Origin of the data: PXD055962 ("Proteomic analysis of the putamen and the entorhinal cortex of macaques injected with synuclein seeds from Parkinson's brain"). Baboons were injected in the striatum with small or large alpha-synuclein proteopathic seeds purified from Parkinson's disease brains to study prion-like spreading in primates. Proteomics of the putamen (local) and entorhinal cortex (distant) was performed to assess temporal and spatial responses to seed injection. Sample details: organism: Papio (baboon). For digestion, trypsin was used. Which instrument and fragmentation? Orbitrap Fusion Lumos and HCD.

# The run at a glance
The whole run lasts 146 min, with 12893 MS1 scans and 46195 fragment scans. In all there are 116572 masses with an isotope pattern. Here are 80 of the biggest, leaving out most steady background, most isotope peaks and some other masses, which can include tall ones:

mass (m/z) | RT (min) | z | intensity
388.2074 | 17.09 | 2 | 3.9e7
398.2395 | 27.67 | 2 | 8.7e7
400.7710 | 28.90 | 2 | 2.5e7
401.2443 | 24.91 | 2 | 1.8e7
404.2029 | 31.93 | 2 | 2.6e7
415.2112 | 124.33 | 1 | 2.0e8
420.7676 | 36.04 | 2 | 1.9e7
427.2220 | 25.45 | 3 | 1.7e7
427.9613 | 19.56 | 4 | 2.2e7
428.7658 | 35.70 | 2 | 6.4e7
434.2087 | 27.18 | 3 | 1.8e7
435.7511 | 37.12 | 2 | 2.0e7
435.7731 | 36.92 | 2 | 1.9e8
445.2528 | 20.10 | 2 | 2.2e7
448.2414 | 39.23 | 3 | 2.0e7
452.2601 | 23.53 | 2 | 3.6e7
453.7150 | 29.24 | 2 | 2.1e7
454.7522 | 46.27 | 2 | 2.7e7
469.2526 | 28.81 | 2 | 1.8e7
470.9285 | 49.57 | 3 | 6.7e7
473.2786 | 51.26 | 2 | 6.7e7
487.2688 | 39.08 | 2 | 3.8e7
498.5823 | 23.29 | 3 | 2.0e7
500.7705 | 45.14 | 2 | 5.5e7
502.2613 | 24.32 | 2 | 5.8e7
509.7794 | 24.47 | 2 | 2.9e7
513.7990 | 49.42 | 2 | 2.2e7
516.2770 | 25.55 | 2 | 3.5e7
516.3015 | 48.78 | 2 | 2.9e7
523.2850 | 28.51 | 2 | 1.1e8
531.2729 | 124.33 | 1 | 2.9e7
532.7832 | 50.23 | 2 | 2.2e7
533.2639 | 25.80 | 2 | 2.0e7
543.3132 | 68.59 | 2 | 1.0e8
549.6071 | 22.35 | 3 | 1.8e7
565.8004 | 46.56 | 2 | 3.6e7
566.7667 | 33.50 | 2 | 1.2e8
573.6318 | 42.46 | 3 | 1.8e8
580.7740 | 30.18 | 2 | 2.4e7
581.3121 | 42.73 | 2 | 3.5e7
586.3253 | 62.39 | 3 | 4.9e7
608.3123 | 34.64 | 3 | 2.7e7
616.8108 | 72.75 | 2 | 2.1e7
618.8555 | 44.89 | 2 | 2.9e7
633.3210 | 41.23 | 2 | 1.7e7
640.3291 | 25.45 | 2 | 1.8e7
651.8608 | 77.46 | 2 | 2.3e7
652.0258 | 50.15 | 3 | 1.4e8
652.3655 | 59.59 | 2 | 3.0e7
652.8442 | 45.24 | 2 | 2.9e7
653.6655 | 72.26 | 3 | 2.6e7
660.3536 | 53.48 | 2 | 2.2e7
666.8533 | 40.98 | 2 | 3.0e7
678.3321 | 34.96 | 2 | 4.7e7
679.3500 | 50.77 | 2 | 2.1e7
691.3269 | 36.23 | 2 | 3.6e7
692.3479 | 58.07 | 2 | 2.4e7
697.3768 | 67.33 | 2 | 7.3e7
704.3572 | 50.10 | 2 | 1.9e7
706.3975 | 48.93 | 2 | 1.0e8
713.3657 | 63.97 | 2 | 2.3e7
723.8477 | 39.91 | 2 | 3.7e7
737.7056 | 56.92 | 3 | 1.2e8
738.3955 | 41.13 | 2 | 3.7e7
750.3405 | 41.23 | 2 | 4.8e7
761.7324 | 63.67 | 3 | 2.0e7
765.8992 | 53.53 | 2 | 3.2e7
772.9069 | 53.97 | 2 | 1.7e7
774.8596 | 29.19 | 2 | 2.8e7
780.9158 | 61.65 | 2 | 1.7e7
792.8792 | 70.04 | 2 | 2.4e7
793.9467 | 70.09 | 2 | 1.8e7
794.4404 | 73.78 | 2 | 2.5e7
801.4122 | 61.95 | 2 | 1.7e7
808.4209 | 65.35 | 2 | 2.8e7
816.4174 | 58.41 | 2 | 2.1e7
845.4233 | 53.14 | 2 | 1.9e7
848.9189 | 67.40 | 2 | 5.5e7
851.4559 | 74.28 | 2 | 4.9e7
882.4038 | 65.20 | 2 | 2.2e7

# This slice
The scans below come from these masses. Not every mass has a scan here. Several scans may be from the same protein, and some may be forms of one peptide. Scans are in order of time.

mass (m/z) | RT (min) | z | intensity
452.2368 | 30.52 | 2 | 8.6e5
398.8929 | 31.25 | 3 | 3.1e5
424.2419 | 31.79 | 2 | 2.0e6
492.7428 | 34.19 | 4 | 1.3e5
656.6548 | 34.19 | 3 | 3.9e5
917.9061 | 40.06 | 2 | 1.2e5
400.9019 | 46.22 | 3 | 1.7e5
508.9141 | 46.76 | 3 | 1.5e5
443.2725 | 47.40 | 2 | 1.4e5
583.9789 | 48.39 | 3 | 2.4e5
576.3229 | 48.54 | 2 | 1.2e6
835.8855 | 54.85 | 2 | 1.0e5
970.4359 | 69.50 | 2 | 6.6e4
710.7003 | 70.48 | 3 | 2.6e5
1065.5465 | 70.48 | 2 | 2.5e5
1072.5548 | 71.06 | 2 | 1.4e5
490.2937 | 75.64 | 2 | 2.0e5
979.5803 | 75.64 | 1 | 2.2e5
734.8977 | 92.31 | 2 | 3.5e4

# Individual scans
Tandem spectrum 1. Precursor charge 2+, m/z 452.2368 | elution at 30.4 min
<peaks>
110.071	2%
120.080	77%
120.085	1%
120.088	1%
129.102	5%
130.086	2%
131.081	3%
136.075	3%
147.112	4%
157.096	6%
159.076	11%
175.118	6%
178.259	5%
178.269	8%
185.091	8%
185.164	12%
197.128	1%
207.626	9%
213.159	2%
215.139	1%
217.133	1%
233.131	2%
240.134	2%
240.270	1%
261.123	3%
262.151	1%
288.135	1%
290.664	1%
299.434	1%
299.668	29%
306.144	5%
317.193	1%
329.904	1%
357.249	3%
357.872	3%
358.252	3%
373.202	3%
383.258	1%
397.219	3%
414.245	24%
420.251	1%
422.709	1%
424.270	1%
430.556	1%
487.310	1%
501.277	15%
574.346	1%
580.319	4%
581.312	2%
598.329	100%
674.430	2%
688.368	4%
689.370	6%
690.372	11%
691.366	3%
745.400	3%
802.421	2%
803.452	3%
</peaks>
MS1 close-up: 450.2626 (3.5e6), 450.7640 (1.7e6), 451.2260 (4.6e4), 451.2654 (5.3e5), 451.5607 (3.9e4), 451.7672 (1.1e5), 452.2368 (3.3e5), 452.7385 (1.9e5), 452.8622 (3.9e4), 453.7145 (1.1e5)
Proposed sequence: TGFPSPAAR, probability 99%
Source protein: Neurocan core protein (NCAN, A0A0A0MXI6, Papio anubis)
Fragment assignments:
* 120.080 = F immonium
* 131.081 = a2
* 157.096 = int(PS-CO)
* 159.076 = b2
* 175.118 = y1
* 185.091 = int(PS)
* 207.626 = y4^2+
* 240.134 = int(PAA)
* 288.135 = b3-H2O
* 290.664 = y6-H2O^2+
* 299.668 = y6^2+
* 306.144 = b3
* 317.193 = y3
* 373.202 = y7^2+
* 397.219 = y4-NH3
* 414.245 = y4
* 501.277 = y5
* 580.319 = y6-H2O
* 598.329 = y6
* 745.400 = y7
* 802.421 = y8

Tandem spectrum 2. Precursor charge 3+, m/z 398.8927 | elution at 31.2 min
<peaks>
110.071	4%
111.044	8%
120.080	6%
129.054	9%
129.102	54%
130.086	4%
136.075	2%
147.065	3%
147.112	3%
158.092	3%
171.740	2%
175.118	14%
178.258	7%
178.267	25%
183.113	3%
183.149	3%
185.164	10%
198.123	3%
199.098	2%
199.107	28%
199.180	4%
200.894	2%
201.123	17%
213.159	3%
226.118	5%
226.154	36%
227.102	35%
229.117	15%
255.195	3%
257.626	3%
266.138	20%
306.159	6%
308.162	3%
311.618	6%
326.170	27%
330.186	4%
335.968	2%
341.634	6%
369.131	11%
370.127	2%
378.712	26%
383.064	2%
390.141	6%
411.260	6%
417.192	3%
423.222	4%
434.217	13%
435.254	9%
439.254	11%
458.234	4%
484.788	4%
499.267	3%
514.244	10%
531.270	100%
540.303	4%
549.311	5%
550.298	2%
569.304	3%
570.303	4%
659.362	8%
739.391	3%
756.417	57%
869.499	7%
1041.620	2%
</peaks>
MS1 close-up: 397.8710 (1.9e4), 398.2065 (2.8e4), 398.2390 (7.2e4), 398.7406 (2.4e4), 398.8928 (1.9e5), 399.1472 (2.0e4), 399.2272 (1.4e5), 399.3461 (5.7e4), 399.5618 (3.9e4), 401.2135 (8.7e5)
Proposed sequence: PEVLPKPQMR, probability 99%
Source protein: Cytochrome c oxidase subunit 6C (COX6C, A0A2I3LZ64, Papio anubis)
Fragment assignments:
* 158.092 = y1-NH3
* 175.118 = y1
* 185.164 = int(VL-CO)
* 198.123 = int(PQ-CO)
* 199.107 = a2
* 201.123 = int(EV-CO)
* 213.159 = int(VL)
* 226.118 = int(PQ)
* 226.154 = int(PK)
* 227.102 = b2
* 229.117 = int(EV)
* 257.626 = y4-NH3^2+
* 266.138 = y4^2+
* 306.159 = y2
* 308.162 = b3-H2O
* 326.170 = b3
* 330.186 = y5^2+
* 378.712 = y6^2+
* 411.260 = a4
* 417.192 = y3-NH3
* 434.217 = y3
* 435.254 = y7^2+
* 439.254 = b4
* 484.788 = y8^2+
* 514.244 = y4-NH3
* 531.270 = y4
* 540.303 = y9-H2O^2+
* 549.311 = y9^2+
* 659.362 = y5
* 739.391 = y6-NH3
* 756.417 = y6
* 869.499 = y7

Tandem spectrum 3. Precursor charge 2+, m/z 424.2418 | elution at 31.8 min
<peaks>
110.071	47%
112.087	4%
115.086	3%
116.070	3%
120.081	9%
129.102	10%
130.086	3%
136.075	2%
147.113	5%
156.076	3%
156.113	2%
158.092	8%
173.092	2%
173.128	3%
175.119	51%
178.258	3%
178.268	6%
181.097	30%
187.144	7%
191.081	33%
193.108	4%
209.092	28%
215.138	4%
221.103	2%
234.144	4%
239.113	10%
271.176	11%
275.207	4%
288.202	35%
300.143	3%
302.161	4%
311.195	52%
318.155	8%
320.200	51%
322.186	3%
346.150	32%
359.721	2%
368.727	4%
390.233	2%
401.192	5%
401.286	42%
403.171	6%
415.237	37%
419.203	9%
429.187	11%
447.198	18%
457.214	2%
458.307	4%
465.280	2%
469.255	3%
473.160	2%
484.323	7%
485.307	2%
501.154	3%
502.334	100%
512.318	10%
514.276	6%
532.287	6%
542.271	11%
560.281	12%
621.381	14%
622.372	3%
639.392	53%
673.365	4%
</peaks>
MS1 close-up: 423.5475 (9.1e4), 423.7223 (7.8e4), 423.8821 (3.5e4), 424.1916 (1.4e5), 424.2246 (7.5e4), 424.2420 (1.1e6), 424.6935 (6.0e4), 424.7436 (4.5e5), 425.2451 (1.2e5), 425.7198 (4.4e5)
Proposed sequence: (pyro)-QPHTILR, probability 90%
Source protein: Synaptogyrin 1 (SYNGR1, A0A2I3LF98, Papio anubis)
Fragment assignments:
* 110.071 = H immonium
* 112.087 = R-NH3 immonium
* 158.092 = y1-NH3
* 175.119 = y1
* 181.097 = a2
* 187.144 = int(TI-CO)
* 191.081 = b2-H2O
* 209.092 = b2
* 215.138 = int(TI)
* 221.103 = int(HT-H2O)
* 239.113 = int(HT)
* 271.176 = y2-NH3
* 288.202 = y2
* 311.195 = y5-H2O^2+
* 318.155 = a3
* 320.200 = y5^2+
* 346.150 = b3
* 359.721 = y6-H2O^2+
* 368.727 = y6^2+
* 401.286 = y3
* 415.237 = p-H2O^2+
* 419.203 = a4
* 429.187 = b4-H2O
* 447.198 = b4
* 465.280 = int(HTIL)
* 484.323 = y4-H2O
* 485.307 = y4-NH3
* 502.334 = y4
* 532.287 = a5
* 542.271 = b5-H2O
* 560.281 = b5
* 621.381 = y5-H2O
* 622.372 = y5-NH3
* 639.392 = y5
* 673.365 = b6

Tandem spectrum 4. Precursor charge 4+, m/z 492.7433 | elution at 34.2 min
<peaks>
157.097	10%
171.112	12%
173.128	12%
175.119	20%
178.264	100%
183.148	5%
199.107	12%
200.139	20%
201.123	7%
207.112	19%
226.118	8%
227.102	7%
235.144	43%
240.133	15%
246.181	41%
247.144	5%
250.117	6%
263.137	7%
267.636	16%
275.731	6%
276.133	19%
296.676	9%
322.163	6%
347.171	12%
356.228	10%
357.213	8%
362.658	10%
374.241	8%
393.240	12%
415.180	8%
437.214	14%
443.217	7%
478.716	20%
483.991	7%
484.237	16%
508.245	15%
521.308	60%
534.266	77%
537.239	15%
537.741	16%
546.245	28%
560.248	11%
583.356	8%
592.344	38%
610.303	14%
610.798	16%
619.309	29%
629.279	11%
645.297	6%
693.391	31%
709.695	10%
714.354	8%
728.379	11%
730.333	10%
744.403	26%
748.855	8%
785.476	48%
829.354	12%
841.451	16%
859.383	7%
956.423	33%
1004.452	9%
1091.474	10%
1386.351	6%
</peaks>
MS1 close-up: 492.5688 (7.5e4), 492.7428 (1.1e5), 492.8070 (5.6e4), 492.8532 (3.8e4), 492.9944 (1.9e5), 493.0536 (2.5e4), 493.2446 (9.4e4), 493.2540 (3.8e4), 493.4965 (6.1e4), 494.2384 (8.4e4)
Proposed sequence: YVHKDETMSPSTAFQVK, probability 99%
Source protein: Contactin-1 (CNTN1, A0A096MQ08, Papio anubis)
Fragment assignments:
* 235.144 = a2
* 246.181 = y2
* 263.137 = b2
* 296.676 = y5^2+
* 322.163 = b5^2+
* 347.171 = int(AFQ)
* 356.228 = y3-H2O
* 357.213 = y3-NH3
* 374.241 = y3
* 521.308 = y4
* 537.239 = b9-H2O^2+
* 537.741 = b9-H2O^2+ iso1
* 546.245 = b9^2+
* 592.344 = y5
* 629.279 = b11-H2O^2+
* 693.391 = y6
* 1004.452 = b8
* 1091.474 = b9

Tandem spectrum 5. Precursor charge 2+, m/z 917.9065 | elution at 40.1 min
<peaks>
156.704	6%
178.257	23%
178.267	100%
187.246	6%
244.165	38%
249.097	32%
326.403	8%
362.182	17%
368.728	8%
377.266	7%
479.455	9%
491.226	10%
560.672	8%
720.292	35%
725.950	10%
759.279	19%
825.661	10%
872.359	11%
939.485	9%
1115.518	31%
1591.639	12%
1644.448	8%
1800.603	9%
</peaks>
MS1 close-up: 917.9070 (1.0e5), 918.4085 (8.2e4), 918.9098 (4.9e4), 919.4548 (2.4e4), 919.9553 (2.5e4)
Proposed sequence: (pyro)-QHLENDPGSGEDTDIPK, probability 90%
Source protein: Thioredoxin-like protein 1 (TXNL1, A0A8I5N687, Papio anubis)
Fragment assignments:
* 244.165 = y2
* 249.097 = b2
* 362.182 = b3
* 491.226 = b4
* 720.292 = b6
* 1115.518 = y11
* 1591.639 = b15

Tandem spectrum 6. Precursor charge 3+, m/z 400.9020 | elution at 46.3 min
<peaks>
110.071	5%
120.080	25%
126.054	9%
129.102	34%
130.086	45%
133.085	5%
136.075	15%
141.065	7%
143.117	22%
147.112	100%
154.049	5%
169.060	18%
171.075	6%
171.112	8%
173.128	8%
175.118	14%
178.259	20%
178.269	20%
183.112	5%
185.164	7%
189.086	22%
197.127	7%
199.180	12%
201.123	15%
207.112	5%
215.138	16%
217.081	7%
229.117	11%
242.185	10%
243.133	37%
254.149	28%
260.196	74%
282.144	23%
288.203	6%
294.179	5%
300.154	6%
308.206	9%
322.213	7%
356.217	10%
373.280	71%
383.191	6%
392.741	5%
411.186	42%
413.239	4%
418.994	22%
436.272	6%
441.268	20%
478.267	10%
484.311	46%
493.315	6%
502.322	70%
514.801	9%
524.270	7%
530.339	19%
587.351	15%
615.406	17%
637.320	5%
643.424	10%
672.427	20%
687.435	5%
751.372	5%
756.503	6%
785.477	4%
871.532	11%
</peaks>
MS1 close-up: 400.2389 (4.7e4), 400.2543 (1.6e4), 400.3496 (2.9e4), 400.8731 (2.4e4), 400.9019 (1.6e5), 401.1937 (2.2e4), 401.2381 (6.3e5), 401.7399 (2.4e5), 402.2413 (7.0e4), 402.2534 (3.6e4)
Proposed sequence: SEIDLLNIRK, probability 98%
Source protein: Annexin (ANXA5, A0A096NA81, Papio anubis)
Fragment assignments:
* 129.102 = y1-H2O
* 130.086 = y1-NH3
* 147.112 = y1
* 189.086 = a2
* 217.081 = b2
* 322.213 = y5^2+
* 436.272 = y7^2+
* 530.339 = y4
* 643.424 = y5
* 756.503 = y6
* 871.532 = y7

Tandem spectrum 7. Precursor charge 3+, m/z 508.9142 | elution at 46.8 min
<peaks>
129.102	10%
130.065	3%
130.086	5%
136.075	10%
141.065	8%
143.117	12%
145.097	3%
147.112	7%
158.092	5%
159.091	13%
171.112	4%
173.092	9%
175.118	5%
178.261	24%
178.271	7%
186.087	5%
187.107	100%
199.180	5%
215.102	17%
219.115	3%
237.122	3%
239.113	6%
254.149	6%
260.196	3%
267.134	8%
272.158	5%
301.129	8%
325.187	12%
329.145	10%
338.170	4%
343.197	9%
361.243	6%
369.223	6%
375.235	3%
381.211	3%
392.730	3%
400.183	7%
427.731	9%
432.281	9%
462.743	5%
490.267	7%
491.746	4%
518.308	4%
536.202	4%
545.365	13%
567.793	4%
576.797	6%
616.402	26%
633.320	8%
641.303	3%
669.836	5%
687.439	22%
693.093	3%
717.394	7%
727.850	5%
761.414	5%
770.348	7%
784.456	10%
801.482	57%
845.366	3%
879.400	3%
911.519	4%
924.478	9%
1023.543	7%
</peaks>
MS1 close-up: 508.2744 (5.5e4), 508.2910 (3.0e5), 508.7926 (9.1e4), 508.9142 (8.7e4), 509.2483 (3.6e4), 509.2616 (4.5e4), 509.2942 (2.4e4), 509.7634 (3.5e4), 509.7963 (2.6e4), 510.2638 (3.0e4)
Proposed sequence: ADWEVYKEEISR, probability 90%
Source protein: Transcription factor A, mitochondrial (A0A096P577, Papio anubis)
Fragment assignments:
* 136.075 = Y immonium
* 158.092 = y1-NH3
* 159.091 = W immonium
* 175.118 = y1
* 375.235 = y3
* 381.211 = y6^2+
* 462.743 = y7^2+
* 567.793 = y9-H2O^2+
* 576.797 = y9^2+
* 633.320 = y5
* 669.836 = y10^2+
* 761.414 = y6
* 924.478 = y7
* 1023.543 = y8

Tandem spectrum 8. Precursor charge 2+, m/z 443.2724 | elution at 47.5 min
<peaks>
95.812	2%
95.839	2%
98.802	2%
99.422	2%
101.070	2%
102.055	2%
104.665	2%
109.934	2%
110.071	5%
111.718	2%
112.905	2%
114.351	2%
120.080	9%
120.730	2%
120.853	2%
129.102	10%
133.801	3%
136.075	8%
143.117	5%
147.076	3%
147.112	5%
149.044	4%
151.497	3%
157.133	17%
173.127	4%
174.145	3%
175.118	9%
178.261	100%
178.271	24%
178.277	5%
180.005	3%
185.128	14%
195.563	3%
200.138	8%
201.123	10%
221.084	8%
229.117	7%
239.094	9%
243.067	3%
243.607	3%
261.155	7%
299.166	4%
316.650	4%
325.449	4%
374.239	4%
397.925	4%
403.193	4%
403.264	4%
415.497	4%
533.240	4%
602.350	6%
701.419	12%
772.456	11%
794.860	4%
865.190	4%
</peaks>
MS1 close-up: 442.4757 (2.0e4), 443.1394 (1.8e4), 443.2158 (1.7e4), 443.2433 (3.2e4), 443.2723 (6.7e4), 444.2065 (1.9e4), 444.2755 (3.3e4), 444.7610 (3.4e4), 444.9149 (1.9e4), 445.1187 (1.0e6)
Proposed sequence: LAVDILNK, probability 99%
Source protein: Interferon-induced, double-stranded RNA-activated protein kinase (EIF2AK2, A0A096NH56, Papio anubis)
Fragment assignments:
* 129.102 = y1-H2O
* 147.112 = y1
* 157.133 = a2
* 185.128 = b2
* 261.155 = y2
* 374.239 = y3
* 602.350 = y5
* 701.419 = y6
* 772.456 = y7

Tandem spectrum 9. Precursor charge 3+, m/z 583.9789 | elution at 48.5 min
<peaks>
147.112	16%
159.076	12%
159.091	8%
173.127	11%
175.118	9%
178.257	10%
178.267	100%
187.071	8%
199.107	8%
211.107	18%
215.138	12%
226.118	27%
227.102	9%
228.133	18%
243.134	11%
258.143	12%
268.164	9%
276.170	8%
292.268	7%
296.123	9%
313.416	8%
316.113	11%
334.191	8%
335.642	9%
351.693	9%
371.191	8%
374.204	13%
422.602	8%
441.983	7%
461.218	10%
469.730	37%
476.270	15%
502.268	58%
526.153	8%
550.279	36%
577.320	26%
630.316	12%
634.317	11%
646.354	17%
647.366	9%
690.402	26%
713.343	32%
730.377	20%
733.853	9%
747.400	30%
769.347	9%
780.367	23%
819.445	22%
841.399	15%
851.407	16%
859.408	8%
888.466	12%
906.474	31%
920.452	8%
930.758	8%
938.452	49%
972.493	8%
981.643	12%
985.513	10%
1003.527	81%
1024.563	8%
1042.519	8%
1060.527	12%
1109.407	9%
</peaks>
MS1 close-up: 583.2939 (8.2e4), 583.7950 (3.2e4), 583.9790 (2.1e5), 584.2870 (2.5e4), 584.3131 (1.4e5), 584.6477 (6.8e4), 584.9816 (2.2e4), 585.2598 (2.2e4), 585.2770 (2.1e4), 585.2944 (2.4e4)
Proposed sequence: FKEQLTPSEITSLEK, probability 99%
Source protein: Transcription factor A, mitochondrial (A0A096P577, Papio anubis)
Fragment assignments:
* 147.112 = y1
* 258.143 = y2-H2O
* 276.170 = b2
* 371.191 = int(EQL)
* 374.204 = b6^2+
* 476.270 = y4
* 502.268 = y9^2+
* 577.320 = y5
* 646.354 = b5
* 690.402 = y6
* 730.377 = b6-NH3
* 747.400 = b6
* 819.445 = y7
* 888.466 = y8-H2O
* 906.474 = y8
* 985.513 = y9-H2O
* 1003.527 = y9
* 1042.519 = b9-H2O
* 1060.527 = b9

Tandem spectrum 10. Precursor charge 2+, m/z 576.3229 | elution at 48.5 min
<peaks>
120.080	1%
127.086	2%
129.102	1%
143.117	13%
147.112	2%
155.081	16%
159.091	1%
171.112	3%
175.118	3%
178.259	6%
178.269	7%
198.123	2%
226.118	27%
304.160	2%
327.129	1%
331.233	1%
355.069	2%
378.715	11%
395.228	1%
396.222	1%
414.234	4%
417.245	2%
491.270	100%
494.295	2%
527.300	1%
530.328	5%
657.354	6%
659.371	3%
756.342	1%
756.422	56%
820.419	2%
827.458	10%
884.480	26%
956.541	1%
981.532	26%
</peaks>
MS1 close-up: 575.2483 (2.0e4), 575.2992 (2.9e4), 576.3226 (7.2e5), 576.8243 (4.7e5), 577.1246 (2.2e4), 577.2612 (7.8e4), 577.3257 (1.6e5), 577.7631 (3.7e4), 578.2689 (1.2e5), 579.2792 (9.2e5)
Proposed sequence: AVPGAPELLER, probability 99%
Source protein: Chronophin (PDXP, A0A096NJX4, Papio anubis)
Fragment assignments:
* 127.086 = int(PG-CO)
* 143.117 = a2
* 155.081 = int(PG)
* 171.112 = b2
* 175.118 = y1
* 226.118 = int(PGA)
* 304.160 = y2
* 378.715 = y6^2+
* 396.222 = b5
* 414.234 = y7^2+
* 417.245 = y3
* 491.270 = y9^2+
* 530.328 = y4
* 659.371 = y5
* 756.422 = y6
* 827.458 = y7
* 884.480 = y8
* 981.532 = y9

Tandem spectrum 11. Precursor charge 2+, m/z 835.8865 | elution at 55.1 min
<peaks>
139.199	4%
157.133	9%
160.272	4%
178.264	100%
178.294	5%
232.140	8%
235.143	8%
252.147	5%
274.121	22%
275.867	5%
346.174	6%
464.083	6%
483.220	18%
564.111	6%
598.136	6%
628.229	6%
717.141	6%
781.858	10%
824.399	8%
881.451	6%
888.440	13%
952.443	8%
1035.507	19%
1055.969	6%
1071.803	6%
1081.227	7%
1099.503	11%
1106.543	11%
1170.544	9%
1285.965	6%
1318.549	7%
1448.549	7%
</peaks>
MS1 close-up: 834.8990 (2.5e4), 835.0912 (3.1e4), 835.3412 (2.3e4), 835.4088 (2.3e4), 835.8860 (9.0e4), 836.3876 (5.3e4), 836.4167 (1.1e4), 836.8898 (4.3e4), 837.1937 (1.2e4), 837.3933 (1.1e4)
Proposed sequence: ESVNAAFEM(ox)TLTEGR, probability 90%
Source protein: Enoyl-CoA hydratase, mitochondrial (ECHS1, A0A096NSZ6, Papio anubis)
Fragment assignments:
* 232.140 = y2
* 483.220 = b5-H2O
* 888.440 = y8-CH4SO
* 952.443 = y8
* 1035.507 = y9-CH4SO
* 1099.503 = y9
* 1106.543 = y10-CH4SO
* 1170.544 = y10

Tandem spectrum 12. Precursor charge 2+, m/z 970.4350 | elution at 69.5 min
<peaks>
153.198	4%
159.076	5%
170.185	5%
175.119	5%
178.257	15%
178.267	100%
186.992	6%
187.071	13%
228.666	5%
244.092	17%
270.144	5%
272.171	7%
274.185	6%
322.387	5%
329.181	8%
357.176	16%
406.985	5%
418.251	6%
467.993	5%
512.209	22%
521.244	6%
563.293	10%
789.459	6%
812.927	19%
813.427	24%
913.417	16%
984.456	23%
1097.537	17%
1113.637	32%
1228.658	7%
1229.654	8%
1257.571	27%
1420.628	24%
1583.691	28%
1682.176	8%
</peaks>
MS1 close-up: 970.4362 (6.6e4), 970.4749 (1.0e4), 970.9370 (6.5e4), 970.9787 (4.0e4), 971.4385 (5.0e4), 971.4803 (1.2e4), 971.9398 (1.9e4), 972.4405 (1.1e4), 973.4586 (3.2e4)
Proposed sequence: DAGIYYC(cam)LASNSYGMVR, probability 99%
Source protein: Contactin-1 (CNTN1, A0A096MQ08, Papio anubis)
Fragment assignments:
* 159.076 = a2
* 175.119 = y1
* 187.071 = b2
* 244.092 = b3
* 274.185 = y2
* 329.181 = a4
* 357.176 = b4
* 913.417 = y8
* 984.456 = y9
* 1097.537 = y10
* 1257.571 = y11
* 1420.628 = y12
* 1583.691 = y13

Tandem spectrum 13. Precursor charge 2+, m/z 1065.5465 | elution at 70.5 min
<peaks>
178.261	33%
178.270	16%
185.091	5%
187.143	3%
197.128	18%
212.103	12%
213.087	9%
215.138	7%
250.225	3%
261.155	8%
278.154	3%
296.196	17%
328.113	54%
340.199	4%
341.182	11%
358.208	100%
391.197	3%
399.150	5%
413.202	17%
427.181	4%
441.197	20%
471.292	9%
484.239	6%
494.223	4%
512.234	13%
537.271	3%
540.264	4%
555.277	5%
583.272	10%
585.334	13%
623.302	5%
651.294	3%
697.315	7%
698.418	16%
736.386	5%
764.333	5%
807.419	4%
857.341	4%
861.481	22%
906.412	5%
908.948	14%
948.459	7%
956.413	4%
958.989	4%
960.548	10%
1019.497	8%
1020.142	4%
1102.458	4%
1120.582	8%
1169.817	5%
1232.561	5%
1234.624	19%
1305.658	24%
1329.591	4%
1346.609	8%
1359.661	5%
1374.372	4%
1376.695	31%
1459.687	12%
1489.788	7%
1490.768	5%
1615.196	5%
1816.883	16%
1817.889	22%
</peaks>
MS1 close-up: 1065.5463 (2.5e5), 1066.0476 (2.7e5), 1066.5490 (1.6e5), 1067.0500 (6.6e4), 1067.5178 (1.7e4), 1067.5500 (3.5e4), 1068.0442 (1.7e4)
Proposed sequence: LTVPDDIAANC(cam)VYLNIPNK, probability 99%
Source protein: Uncharacterized protein (A0A2I3LYP1, Papio anubis)
Fragment assignments:
* 185.091 = int(PD-CO)
* 187.143 = a2
* 197.128 = b2-H2O
* 212.103 = int(PN)
* 213.087 = int(PD)
* 215.138 = b2
* 261.155 = y2
* 296.196 = b3-H2O
* 328.113 = int(PDD)
* 340.199 = y3-H2O
* 341.182 = y3-NH3
* 358.208 = y3
* 391.197 = int(YLN)
* 413.202 = int(TVPD)
* 427.181 = int(VPDD)
* 441.197 = int(PDDI)
* 471.292 = y4
* 512.234 = int(PDDIA)
* 583.272 = int(PDDIAA)
* 585.334 = y5
* 623.302 = b6-H2O
* 698.418 = y6
* 736.386 = b7-H2O
* 807.419 = b8-H2O
* 861.481 = y7
* 908.948 = y16^2+
* 960.548 = y8
* 1120.582 = y9
* 1234.624 = y10
* 1305.658 = y11
* 1359.661 = y12-NH3
* 1376.695 = y12
* 1489.788 = y13
* 1816.883 = y16
* 1817.889 = y16 iso1

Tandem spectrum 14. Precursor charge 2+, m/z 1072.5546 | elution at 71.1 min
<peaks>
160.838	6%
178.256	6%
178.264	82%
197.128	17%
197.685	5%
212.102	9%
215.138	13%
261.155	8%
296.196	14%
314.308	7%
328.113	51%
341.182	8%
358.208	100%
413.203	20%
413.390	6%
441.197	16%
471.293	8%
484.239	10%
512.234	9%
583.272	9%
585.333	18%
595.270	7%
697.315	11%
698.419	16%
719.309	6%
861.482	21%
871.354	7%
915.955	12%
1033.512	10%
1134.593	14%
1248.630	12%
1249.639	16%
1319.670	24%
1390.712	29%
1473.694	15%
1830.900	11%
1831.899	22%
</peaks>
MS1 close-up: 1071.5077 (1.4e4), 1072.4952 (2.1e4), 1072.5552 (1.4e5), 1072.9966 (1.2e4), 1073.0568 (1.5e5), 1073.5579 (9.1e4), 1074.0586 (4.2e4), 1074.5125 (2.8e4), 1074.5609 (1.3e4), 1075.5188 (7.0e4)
Relative to scan 13, the neutral mass is about 14.02 Da heavier. Shared peaks include scan 13's b2, y2, y3, y4, y5, y6 and y7. Moved by the same mass: scan 13's y9 to 1134.593, y10 to 1248.630, y11 to 1319.670, y12 to 1390.712, y16 to 1830.900.
Proposed sequence: LTVPDDIAANC(pam)VYLNIPNK, probability 75% or none of these, probability 25%
Source protein: Uncharacterized protein (A0A2I3LYP1, Papio anubis), if the peptide is right
Fragment assignments:
* 197.128 = b2-H2O
* 212.102 = int(PN)
* 215.138 = b2
* 261.155 = y2
* 296.196 = b3-H2O
* 328.113 = int(PDD)
* 341.182 = y3-NH3
* 358.208 = y3
* 413.203 = int(TVPD)
* 441.197 = int(PDDI)
* 471.293 = y4
* 512.234 = int(PDDIA)
* 583.272 = int(PDDIAA)
* 585.333 = y5
* 698.419 = y6
* 861.482 = y7
* 915.955 = y16^2+
* 1134.593 = y9
* 1248.630 = y10
* 1249.639 = y10 iso1
* 1319.670 = y11
* 1390.712 = y12
* 1830.900 = y16
* 1831.899 = y16 iso1

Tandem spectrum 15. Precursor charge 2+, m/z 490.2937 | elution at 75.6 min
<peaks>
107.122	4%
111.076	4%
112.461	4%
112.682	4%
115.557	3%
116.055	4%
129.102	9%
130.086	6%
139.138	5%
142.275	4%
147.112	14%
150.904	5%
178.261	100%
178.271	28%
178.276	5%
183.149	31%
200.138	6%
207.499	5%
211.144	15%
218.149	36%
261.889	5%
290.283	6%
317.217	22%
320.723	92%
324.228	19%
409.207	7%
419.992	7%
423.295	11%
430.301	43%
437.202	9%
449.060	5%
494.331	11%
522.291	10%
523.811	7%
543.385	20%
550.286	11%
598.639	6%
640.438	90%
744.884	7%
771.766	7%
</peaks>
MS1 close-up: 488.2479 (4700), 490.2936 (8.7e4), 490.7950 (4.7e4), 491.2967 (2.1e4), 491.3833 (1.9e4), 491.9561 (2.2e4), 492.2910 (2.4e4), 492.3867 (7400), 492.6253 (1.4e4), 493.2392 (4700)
Proposed sequence: (pyro)-QDLPILVAK, probability 99%
Source protein: Neurocan core protein (NCAN, A0A0A0MXI6, Papio anubis)
Fragment assignments:
* 129.102 = y1-H2O
* 130.086 = y1-NH3
* 147.112 = y1
* 183.149 = int(LP-CO)
* 200.138 = y2-H2O
* 211.144 = int(LP)
* 218.149 = y2
* 317.217 = y3
* 320.723 = y6^2+
* 324.228 = int(LPI)
* 409.207 = a4
* 423.295 = int(PILV)
* 430.301 = y4
* 437.202 = b4
* 494.331 = int(PILVA)
* 522.291 = a5
* 543.385 = y5
* 550.286 = b5
* 640.438 = y6

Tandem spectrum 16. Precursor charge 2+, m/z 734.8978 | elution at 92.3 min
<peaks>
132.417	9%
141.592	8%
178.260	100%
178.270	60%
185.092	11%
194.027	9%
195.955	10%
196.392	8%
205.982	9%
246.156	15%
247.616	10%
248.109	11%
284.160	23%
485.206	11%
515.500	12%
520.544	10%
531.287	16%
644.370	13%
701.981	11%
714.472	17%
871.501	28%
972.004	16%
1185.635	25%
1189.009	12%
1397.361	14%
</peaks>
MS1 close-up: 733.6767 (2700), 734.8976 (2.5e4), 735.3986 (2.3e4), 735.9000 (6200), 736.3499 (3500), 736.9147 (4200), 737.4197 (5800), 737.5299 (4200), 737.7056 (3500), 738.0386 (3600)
Proposed sequence: ADKPWARLTPADK, probability 90%
Source protein: Phosphatase and actin regulator (PHACTR2, A0A2I3MQN8, Papio anubis)
Fragment assignments:
* 531.287 = y5
* 644.370 = y6
* 871.501 = y8

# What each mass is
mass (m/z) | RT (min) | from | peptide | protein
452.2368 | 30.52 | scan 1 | TGFPSPAAR | NCAN
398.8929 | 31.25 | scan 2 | PEVLPKPQMR | COX6C
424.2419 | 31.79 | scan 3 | (pyro)-QPHTILR | SYNGR1
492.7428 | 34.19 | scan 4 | YVHKDETMSPSTAFQVK | CNTN1
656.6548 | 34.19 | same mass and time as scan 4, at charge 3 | YVHKDETMSPSTAFQVK | CNTN1
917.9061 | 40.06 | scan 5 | (pyro)-QHLENDPGSGEDTDIPK | TXNL1
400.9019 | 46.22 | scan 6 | SEIDLLNIRK | ANXA5
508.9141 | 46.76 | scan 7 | ADWEVYKEEISR | Transcription factor A, mitochondrial (A0A096P577)
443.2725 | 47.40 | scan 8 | LAVDILNK | EIF2AK2
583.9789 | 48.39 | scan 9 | FKEQLTPSEITSLEK | Transcription factor A, mitochondrial (A0A096P577)
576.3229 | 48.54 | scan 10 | AVPGAPELLER | PDXP
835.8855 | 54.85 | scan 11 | ESVNAAFEM(ox)TLTEGR | ECHS1
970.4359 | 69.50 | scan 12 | DAGIYYC(cam)LASNSYGMVR | CNTN1
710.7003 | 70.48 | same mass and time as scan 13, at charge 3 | LTVPDDIAANC(cam)VYLNIPNK | Uncharacterized protein (A0A2I3LYP1)
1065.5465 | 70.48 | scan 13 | LTVPDDIAANC(cam)VYLNIPNK | Uncharacterized protein (A0A2I3LYP1)
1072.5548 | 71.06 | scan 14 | LTVPDDIAANC(pam)VYLNIPNK (uncertain) | Uncharacterized protein (A0A2I3LYP1), if the peptide is right
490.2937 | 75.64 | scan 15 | (pyro)-QDLPILVAK | NCAN
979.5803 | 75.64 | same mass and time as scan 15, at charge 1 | (pyro)-QDLPILVAK | NCAN
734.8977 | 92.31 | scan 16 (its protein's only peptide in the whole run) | ADKPWARLTPADK | PHACTR2 (rests on one peptide)

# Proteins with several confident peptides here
- Scans 1 and 15: 2 peptides of Neurocan core protein (NCAN, A0A0A0MXI6, Papio anubis). These scans cover residues 89-97 and 342-350 of its 1320 residues.
- Scans 4 and 12: 2 peptides of Contactin-1 (CNTN1, A0A096MQ08, Papio anubis). These scans cover residues 142-158 and 801-817 of its 1069 residues.
- Scans 7 and 9: 2 peptides of Transcription factor A, mitochondrial (A0A096P577, Papio anubis). These scans cover residues 105-131 of its 246 residues.